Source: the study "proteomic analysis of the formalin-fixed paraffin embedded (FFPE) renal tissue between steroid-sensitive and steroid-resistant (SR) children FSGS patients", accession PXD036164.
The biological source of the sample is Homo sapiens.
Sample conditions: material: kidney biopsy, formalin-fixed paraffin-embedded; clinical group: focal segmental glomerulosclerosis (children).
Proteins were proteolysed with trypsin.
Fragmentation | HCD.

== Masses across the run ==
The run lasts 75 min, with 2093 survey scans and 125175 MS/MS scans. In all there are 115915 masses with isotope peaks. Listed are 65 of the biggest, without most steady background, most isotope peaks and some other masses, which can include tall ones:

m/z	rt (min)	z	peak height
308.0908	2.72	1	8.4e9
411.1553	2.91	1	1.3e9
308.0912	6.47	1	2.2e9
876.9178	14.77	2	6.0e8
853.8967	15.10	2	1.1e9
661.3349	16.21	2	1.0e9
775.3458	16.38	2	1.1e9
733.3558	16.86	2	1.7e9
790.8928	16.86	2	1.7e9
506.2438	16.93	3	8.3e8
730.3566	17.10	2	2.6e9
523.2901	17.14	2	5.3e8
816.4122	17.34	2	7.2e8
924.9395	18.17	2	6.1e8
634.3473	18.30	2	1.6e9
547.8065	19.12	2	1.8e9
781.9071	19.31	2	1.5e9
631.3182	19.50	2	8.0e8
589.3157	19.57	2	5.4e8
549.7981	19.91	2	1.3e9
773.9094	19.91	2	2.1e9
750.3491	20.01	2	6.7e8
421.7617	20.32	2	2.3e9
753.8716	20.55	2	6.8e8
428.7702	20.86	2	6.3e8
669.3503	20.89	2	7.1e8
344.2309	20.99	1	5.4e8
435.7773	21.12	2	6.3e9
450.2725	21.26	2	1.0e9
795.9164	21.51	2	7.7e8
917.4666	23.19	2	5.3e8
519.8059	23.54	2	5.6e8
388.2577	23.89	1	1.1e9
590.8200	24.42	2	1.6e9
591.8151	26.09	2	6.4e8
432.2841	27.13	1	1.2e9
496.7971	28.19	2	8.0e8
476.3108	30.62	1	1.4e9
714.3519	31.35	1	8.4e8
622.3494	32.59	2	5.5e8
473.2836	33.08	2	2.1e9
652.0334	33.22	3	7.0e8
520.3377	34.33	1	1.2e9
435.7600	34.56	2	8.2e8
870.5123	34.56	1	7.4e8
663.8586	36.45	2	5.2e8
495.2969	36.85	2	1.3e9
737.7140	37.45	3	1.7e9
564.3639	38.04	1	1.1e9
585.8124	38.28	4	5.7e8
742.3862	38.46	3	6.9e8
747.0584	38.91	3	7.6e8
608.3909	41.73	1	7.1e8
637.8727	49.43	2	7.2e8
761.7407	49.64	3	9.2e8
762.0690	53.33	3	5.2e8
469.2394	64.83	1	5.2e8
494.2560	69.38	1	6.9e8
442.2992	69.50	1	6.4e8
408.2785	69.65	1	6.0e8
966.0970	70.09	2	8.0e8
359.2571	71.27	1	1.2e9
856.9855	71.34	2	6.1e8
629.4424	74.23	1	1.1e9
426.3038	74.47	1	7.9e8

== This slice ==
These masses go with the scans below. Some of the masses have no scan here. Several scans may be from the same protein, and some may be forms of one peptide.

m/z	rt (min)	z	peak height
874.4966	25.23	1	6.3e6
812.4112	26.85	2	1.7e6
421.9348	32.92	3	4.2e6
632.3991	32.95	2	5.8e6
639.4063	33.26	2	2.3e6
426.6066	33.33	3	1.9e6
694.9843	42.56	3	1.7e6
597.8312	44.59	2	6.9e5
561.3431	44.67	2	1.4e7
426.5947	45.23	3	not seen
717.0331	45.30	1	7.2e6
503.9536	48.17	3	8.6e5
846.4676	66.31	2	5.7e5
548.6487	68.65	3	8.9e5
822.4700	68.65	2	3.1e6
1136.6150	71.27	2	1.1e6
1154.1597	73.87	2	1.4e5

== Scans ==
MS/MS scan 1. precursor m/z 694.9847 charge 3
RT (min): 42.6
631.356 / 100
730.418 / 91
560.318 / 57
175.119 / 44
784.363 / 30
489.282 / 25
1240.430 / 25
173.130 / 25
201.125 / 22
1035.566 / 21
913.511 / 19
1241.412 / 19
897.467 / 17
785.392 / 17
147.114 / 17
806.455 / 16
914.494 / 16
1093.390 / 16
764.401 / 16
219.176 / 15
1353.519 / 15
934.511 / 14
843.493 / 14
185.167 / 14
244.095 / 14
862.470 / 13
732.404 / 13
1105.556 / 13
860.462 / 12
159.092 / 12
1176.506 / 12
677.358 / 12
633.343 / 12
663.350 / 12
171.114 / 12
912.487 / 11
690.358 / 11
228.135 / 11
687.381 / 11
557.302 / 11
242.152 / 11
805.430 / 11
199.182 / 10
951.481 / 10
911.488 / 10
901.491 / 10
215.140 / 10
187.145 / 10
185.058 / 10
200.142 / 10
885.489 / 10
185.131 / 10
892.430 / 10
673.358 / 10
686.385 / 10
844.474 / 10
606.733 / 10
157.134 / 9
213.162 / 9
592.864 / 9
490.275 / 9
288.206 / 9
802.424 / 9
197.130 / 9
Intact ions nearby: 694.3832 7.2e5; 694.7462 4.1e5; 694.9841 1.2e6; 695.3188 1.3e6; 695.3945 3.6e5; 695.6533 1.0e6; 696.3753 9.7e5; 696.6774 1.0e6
Top hit: DDDSNFHM[Oxidation]DFIVAASNLR
Certainty: 90%
Matched peaks: 175.119: y1+ | 288.206: y2+ | 489.282: y4+ | 560.318: y5+ | 631.356: y6+ | 730.418: y7+ | 843.493: y8+ | 1240.430: b10+ | 1353.519: b11+ | 242.152: internal VAA

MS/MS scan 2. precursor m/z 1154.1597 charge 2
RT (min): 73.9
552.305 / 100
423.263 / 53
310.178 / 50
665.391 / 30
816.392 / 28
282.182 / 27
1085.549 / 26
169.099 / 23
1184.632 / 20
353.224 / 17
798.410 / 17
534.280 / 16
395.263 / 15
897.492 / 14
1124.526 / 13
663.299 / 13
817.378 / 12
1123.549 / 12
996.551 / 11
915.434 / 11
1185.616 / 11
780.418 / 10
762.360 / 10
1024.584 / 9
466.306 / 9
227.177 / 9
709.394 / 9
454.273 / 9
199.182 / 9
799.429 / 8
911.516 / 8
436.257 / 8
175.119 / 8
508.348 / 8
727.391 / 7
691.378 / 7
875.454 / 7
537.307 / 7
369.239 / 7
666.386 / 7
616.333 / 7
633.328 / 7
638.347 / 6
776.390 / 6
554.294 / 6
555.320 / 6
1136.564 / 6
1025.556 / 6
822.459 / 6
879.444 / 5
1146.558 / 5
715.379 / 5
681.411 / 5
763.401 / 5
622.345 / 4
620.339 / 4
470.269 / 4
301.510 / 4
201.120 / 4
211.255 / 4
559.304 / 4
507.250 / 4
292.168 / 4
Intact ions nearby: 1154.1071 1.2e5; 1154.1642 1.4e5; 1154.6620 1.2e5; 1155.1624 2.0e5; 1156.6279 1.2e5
Top hit: IIPAIATTTAAVVGLVC[Trioxidation]LELYK
Certainty: 90%
Matched peaks: 310.178: y2+ | 423.263: y3+ | 552.305: y4+ | 665.391: y5+ | 816.392: y6+ | 915.434: y7+ | 1085.549: y9+ | 1184.632: y10+ | 227.177: b2+ | 395.263: b4+ | 508.348: b5+ | 1024.584: b11+ | 292.168: y2-H2O+ | 199.182: a2+ | 169.099: internal PA | 282.182: internal IPA | 555.320: internal PAIATT

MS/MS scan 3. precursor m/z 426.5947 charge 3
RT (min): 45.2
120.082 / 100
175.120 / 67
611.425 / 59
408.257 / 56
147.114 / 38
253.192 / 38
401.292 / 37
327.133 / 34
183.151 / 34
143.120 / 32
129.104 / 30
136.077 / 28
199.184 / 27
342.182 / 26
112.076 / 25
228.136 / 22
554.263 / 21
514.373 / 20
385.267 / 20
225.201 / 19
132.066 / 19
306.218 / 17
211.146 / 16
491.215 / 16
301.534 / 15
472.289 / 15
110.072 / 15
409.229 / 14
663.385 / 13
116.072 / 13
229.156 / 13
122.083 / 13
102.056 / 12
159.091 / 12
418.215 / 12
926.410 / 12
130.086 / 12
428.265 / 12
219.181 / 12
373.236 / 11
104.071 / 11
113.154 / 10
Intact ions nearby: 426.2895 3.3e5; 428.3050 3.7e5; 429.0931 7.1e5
Top hit: K[Formyl]ANPDLPILIR
Certainty: 80%
Competing matches: [Formyl]-KANPDLPILIR 5%
Matched peaks (first sequence): 175.120: y1+ | 401.292: y3+ | 514.373: y4+ | 611.425: y5+ | 306.218: y5++ | 228.136: b2+ | 342.182: b3+ | 554.263: b5+ | 129.104: a1+ | 327.133: internal NPD

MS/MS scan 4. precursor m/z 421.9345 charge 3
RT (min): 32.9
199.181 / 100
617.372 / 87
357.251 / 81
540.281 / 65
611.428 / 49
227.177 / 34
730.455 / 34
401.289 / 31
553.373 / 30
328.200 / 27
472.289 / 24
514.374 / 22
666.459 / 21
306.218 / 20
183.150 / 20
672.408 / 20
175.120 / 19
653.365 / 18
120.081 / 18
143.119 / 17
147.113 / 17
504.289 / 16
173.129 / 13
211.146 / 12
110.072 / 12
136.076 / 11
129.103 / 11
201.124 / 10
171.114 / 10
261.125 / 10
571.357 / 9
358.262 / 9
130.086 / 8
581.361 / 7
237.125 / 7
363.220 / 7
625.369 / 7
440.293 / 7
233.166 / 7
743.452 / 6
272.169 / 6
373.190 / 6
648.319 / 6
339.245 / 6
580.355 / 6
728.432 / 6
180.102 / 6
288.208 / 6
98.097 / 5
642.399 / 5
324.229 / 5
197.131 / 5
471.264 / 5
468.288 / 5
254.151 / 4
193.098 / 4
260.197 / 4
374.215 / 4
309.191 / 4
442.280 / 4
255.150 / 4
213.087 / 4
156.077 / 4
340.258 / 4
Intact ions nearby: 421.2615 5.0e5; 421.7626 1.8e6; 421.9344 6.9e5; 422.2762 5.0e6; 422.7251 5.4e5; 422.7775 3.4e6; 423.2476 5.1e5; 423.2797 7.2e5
Top hit: K[Methyl]ANPDLPILIR
Certainty: 90%
Matched peaks: 175.120: y1+ | 288.208: y2+ | 401.289: y3+ | 514.374: y4+ | 611.428: y5+ | 306.218: y5++ | 328.200: b3+ | 540.281: b5+ | 653.365: b6+ | 197.131: b2-NH3+ | 625.369: a6+ | 324.229: internal LPI

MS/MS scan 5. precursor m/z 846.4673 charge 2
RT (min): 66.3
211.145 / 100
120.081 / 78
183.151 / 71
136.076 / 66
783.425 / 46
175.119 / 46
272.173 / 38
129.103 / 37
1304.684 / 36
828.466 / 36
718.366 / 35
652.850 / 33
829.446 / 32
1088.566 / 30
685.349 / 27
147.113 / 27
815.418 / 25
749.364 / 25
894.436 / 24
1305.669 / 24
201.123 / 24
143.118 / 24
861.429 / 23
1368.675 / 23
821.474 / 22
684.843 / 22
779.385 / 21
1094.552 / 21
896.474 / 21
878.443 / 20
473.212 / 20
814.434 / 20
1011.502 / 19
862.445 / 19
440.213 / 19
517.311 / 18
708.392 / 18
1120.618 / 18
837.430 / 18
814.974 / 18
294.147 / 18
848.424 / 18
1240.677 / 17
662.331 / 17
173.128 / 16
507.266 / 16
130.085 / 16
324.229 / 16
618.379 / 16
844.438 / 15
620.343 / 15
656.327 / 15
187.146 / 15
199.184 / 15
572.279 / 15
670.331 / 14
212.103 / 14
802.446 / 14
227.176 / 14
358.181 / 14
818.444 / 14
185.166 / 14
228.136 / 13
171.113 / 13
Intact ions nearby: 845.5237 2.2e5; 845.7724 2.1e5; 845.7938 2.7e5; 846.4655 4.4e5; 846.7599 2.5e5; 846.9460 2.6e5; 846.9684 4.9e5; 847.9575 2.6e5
Top hit: IPIPLM[Oxidation]DYILNVM[Oxidation]K
Certainty: 99%
Matched peaks: 147.113: y1+ | 294.147: y2+ | 507.266: y4+ | 620.343: y5+ | 896.474: y7+ | 1011.502: y8+ | 1368.675: y11+ | 684.843: y11++ | 211.145: b2+ | 324.229: b3+ | 129.103: y1-H2O+ | 130.085: y1-NH3+ | 1094.552: y9-CH4SO+ | 1304.684: y11-CH4SO+ | 652.850: y11-CH4SO++ | 183.151: a2+ | 358.181: internal PLM[Oxidation] | 136.076: Imm-Y | 685.349: y11++ isotope

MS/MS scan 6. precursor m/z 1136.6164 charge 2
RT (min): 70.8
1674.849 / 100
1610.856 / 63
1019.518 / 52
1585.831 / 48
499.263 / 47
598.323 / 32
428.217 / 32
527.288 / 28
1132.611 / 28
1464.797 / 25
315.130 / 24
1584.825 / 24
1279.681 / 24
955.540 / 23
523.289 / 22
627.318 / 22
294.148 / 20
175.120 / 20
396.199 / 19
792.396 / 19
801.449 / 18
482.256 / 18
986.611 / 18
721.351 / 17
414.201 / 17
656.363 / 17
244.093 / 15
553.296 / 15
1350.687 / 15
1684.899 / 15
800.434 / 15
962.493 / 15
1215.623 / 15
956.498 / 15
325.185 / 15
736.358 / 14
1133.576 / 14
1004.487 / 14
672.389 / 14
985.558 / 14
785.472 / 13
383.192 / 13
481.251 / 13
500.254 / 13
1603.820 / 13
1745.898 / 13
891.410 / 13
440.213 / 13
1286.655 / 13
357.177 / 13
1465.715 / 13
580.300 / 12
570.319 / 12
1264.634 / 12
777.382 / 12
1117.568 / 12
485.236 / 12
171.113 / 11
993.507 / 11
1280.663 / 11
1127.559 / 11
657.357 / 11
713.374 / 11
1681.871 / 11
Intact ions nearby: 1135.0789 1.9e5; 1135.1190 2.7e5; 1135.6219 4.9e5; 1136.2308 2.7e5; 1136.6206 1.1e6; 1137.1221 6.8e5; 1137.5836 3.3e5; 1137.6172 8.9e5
Top hit: VAAGDLAPINAFIGGLAAQEVM[Oxidation]K
Certainty: 99%
Matched peaks: 294.148: y2+ | 721.351: y6+ | 792.396: y7+ | 962.493: y9+ | 1019.518: y10+ | 1132.611: y11+ | 1279.681: y12+ | 1350.687: y13+ | 1745.898: y17+ | 171.113: b2+ | 414.201: b5+ | 527.288: b6+ | 598.323: b7+ | 657.357: y6-CH4SO+ | 580.300: b7-H2O+ | 244.093: internal AGD | 315.130: internal AAGD | 325.185: internal PIN | 357.177: internal QEV | 428.217: internal AQEV

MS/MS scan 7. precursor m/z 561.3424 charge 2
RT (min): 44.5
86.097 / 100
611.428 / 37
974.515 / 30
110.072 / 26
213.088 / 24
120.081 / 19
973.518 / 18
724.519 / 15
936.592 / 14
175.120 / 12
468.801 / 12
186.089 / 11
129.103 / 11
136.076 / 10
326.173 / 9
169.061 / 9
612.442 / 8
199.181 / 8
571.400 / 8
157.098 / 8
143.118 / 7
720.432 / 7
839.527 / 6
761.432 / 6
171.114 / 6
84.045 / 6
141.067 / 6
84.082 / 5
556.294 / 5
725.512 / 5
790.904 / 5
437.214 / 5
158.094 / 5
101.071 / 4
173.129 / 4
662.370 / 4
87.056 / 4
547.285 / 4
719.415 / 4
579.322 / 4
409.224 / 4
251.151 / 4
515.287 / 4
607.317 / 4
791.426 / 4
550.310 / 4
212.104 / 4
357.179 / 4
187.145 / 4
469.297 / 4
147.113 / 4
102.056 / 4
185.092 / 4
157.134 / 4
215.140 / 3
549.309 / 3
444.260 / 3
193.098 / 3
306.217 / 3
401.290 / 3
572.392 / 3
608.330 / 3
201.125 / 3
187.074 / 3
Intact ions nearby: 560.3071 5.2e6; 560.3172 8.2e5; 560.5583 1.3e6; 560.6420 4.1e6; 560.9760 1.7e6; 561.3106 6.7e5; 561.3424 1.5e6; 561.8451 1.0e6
Compared with scan 4, the neutral mass is about 142.11 Da lighter. Shared peaks include scan 4's y1+, y3+, y5+ and y5++. Shifted by that mass: that scan's b3+ to 186.089 (b2+ here).
Top hit: ANPDLPILIR
Certainty: 99%
Matched peaks: 175.120: y1+ | 401.290: y3+ | 611.428: y5+ | 306.217: y5++ | 724.519: y6+ | 936.592: y8+ | 468.801: y8++ | 186.089: b2+ | 169.061: b2-NH3+ | 158.094: a2+ | 326.173: internal PDL | 86.097: Imm-L/I | 87.056: Imm-N

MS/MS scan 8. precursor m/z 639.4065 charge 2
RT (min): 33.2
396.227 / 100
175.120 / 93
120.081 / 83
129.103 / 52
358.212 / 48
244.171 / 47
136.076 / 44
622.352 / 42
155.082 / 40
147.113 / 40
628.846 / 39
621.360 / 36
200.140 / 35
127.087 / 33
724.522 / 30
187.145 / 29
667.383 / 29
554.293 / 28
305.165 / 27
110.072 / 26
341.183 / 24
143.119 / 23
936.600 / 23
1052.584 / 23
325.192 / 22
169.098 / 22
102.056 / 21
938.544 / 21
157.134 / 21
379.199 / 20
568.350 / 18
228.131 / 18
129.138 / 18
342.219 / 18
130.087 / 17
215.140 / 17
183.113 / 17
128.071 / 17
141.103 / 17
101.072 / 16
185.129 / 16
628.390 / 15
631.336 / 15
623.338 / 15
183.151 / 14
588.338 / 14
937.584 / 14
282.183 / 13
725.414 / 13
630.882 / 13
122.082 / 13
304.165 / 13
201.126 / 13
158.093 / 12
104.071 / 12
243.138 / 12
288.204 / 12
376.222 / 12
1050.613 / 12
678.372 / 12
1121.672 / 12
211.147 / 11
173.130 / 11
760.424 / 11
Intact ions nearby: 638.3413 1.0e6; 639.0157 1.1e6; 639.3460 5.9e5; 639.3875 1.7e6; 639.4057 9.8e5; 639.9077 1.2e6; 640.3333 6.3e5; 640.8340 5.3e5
Relative to scan 4, this peptide measures about 14.02 Da heavier. The peaks in common include that scan's y1+ and y2+. Moved by the same mass: that scan's b3+ to 342.219, b5+ to 554.293, b6+ to 667.383.
Top hit: K[Dimethyl]ANPDLPILIR
Certainty: 60%
Competing matches: [Dimethyl]-KANPDLPILIR 25%
Matched peaks (first sequence): 175.120: y1+ | 288.204: y2+ | 724.522: y6+ | 936.600: y8+ | 1050.613: y9+ | 1121.672: y10+ | 342.219: b3+ | 554.293: b5+ | 667.383: b6+ | 158.093: y1-NH3+ | 211.147: b2-NH3+ | 325.192: b3-NH3+ | 129.138: a1+ | 630.882: precursor-NH3++

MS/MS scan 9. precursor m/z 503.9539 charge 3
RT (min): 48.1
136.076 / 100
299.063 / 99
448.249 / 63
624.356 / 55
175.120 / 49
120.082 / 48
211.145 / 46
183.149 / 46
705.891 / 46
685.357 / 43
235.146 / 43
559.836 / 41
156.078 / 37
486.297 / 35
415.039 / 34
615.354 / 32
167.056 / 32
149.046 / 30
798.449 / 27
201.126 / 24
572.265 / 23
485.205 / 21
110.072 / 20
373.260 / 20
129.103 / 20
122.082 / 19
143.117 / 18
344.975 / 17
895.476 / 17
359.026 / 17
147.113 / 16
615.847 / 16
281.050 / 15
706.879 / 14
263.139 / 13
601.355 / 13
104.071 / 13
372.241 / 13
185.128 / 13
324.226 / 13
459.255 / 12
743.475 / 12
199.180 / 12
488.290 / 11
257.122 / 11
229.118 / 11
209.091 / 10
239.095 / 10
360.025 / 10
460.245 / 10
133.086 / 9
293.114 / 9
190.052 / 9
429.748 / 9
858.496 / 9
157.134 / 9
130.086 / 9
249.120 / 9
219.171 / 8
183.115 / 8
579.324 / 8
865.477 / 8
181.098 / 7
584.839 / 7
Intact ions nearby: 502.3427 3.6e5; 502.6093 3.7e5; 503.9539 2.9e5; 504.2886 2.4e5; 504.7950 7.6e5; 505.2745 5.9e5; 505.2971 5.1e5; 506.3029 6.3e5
Top hit: VYEFLDK[Methyl]LDVVR
Certainty: 90%
Matched peaks: 175.120: y1+ | 373.260: y3+ | 488.290: y4+ | 601.355: y5+ | 743.475: y6+ | 372.241: y6++ | 858.496: y7+ | 429.748: y7++ | 486.297: y8++ | 559.836: y9++ | 624.356: y10++ | 705.891: y11++ | 263.139: b2+ | 615.354: y10-H2O++ | 615.847: y10-NH3++ | 235.146: a2+ | 120.082: Imm-F | 136.076: Imm-Y

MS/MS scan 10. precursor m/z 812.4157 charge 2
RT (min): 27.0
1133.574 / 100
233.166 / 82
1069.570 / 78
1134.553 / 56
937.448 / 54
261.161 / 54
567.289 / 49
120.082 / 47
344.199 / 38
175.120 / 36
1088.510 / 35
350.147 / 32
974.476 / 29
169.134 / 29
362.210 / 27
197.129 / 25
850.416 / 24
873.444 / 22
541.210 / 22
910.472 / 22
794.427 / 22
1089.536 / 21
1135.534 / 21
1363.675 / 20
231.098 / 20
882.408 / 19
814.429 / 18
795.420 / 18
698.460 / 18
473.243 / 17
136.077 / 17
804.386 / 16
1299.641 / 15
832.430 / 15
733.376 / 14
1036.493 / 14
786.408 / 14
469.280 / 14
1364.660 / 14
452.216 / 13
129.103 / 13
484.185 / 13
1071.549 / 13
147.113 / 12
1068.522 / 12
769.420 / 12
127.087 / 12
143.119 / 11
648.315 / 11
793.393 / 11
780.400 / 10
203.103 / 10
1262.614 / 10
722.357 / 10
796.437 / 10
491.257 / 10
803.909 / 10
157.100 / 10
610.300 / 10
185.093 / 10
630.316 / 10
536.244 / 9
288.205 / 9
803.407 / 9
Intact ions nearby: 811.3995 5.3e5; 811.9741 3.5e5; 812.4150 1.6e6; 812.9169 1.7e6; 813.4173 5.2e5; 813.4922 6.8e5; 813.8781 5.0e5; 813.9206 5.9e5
Top hit: FITEPVSGAEM[Oxidation]GTLR
Certainty: 99%
Matched peaks: 175.120: y1+ | 288.205: y2+ | 722.357: y6+ | 793.393: y7+ | 850.416: y8+ | 937.448: y9+ | 1133.574: y11+ | 567.289: y11++ | 1262.614: y12+ | 261.161: b2+ | 362.210: b3+ | 491.257: b4+ | 873.444: y9-CH4SO+ | 1069.570: y11-CH4SO+ | 344.199: b3-H2O+ | 473.243: b4-H2O+ | 233.166: a2+ | 803.407: precursor-H2O++ | 169.134: internal PV-CO | 197.129: internal PV | 203.103: internal TE-CO | 231.098: internal TE | 120.082: Imm-F | 803.909: precursor-H2O++ isotope

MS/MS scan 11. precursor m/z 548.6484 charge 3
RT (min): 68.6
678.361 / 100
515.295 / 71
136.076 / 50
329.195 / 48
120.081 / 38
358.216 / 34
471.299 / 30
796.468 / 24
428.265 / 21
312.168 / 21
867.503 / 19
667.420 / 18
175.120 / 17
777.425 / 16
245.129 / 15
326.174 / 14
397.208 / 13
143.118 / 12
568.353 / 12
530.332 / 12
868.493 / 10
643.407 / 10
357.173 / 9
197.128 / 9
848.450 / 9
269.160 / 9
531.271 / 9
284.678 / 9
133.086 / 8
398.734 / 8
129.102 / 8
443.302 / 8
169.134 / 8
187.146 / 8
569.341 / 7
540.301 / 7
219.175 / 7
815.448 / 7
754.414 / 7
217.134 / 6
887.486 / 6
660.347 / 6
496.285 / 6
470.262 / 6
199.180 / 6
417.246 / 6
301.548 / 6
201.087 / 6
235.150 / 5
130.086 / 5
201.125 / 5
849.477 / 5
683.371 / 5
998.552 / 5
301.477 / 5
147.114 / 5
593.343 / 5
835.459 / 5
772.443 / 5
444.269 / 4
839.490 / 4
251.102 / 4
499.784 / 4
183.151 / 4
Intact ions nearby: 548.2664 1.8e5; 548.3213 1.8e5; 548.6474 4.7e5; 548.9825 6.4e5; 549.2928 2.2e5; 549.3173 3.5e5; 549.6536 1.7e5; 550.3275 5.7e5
Top hit: PFLLPVEAVYSVPGR
Certainty: 90%
Matched peaks: 175.120: y1+ | 329.195: y3+ | 428.265: y4+ | 515.295: y5+ | 678.361: y6+ | 777.425: y7+ | 245.129: b2+ | 358.216: b3+ | 471.299: b4+ | 568.353: b5+ | 667.420: b6+ | 796.468: b7+ | 867.503: b8+ | 312.168: y3-NH3+ | 660.347: y6-H2O+ | 217.134: a2+ | 443.302: a4+ | 169.134: internal PV-CO | 197.128: internal PV | 201.087: internal EA | 251.102: internal YS | 326.174: internal PVE | 397.208: internal PVEA | 120.081: Imm-F | 136.076: Imm-Y

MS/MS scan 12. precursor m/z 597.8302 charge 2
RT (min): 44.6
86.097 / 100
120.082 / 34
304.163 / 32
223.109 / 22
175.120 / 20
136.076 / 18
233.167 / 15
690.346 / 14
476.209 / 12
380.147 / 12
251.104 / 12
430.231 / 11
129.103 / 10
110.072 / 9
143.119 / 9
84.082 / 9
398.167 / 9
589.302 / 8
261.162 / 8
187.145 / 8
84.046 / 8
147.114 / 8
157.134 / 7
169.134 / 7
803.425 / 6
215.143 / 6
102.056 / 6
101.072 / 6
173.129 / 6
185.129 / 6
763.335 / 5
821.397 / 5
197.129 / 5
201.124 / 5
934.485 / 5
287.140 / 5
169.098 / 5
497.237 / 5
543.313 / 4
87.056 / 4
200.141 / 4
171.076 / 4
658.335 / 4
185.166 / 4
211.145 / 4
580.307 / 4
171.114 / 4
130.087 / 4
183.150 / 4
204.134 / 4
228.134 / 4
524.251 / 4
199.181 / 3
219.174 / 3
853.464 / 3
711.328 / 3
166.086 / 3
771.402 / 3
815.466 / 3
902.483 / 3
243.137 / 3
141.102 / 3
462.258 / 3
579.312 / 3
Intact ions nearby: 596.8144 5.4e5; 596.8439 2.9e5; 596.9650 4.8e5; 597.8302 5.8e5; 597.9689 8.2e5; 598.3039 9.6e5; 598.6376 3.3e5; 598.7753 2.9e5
Top hit: LFLYDLPEGK
Certainty: 99%
Matched peaks: 147.114: y1+ | 204.134: y2+ | 430.231: y4+ | 543.313: y5+ | 658.335: y6+ | 821.397: y7+ | 934.485: y8+ | 261.162: b2+ | 129.103: y1-H2O+ | 130.087: y1-NH3+ | 233.167: a2+ | 589.302: precursor-NH3++ | 84.046: Imm-E-H2O | 84.082: Imm-K-NH3 | 86.097: Imm-L/I | 102.056: Imm-E | 120.082: Imm-F | 136.076: Imm-Y

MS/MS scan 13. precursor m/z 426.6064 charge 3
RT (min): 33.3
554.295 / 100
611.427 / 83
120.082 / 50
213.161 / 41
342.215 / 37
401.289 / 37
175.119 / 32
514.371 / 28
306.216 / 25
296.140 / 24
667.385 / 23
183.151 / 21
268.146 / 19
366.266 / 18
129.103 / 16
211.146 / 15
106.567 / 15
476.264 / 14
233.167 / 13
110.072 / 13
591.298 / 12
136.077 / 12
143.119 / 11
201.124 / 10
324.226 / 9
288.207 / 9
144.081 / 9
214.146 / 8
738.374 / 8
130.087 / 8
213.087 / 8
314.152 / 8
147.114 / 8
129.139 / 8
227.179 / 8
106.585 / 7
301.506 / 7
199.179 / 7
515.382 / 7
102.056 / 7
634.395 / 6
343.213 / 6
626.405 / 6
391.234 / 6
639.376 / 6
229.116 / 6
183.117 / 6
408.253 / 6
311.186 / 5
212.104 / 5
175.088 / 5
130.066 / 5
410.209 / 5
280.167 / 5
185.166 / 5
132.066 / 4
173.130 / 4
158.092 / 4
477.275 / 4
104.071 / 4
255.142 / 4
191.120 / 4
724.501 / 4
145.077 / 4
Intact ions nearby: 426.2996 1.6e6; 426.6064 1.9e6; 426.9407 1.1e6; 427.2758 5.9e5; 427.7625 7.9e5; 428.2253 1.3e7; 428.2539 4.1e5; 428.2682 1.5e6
Against scan 4, this peptide measures about 14.02 Da heavier. The peaks in common include scan 4's y1+, y2+, y3+, y4+, y5+ and y5++. Shifted by that mass: that scan's b3+ to 342.215, b5+ to 554.295, b6+ to 667.385.
Top hit: K[Dimethyl]ANPDLPILIR
Certainty: 60%
Matched peaks: 175.119: y1+ | 288.207: y2+ | 401.289: y3+ | 514.371: y4+ | 611.427: y5+ | 306.216: y5++ | 724.501: y6+ | 342.215: b3+ | 554.295: b5+ | 667.385: b6+ | 158.092: y1-NH3+ | 211.146: b2-NH3+ | 129.139: a1+ | 199.179: internal IL-CO | 212.104: internal NP | 213.087: internal PD | 227.179: internal IL

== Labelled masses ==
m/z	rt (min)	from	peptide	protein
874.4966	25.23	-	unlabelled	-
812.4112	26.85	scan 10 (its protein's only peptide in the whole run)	FITEPVSGAEM[Oxidation]GTLR	CGN (rests on one peptide)
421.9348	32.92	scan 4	K[Methyl]ANPDLPILIR	NDUFA2
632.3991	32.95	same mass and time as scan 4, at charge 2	K[Methyl]ANPDLPILIR	NDUFA2
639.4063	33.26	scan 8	K[Dimethyl]ANPDLPILIR (site uncertain)	NDUFA2
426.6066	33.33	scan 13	K[Dimethyl]ANPDLPILIR (uncertain)	NDUFA2, if the peptide is right
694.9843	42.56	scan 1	DDDSNFHM[Oxidation]DFIVAASNLR	UBA1
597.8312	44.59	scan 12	LFLYDLPEGK	CDC42BPB
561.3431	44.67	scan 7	ANPDLPILIR	NDUFA2
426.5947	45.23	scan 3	K[Formyl]ANPDLPILIR (site uncertain)	NDUFA2
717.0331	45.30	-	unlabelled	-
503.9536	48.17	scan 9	VYEFLDK[Methyl]LDVVR	PSMD3
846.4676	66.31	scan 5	IPIPLM[Oxidation]DYILNVM[Oxidation]K	HUWE1
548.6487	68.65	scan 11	PFLLPVEAVYSVPGR	TUFM
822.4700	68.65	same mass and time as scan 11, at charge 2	PFLLPVEAVYSVPGR	TUFM
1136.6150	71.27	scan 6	VAAGDLAPINAFIGGLAAQEVM[Oxidation]K	UBA1
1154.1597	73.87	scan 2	IIPAIATTTAAVVGLVC[Trioxidation]LELYK	UBA1

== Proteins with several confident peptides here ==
- Scans 1, 2 and 6: 3 peptides of Ubiquitin-like modifier-activating enzyme 1 (UBA1, P22314). These scans cover residues 389-411, 852-869 and 890-911 of its 1058 residues.
- Scans 3, 4, 7 and 8: 2 peptides of NADH dehydrogenase [ubiquinone] 1 alpha subcomplex subunit 2 (NDUFA2, O43678). These scans cover residues 46-56 of its 99 residues. Scan 13 may belong here too.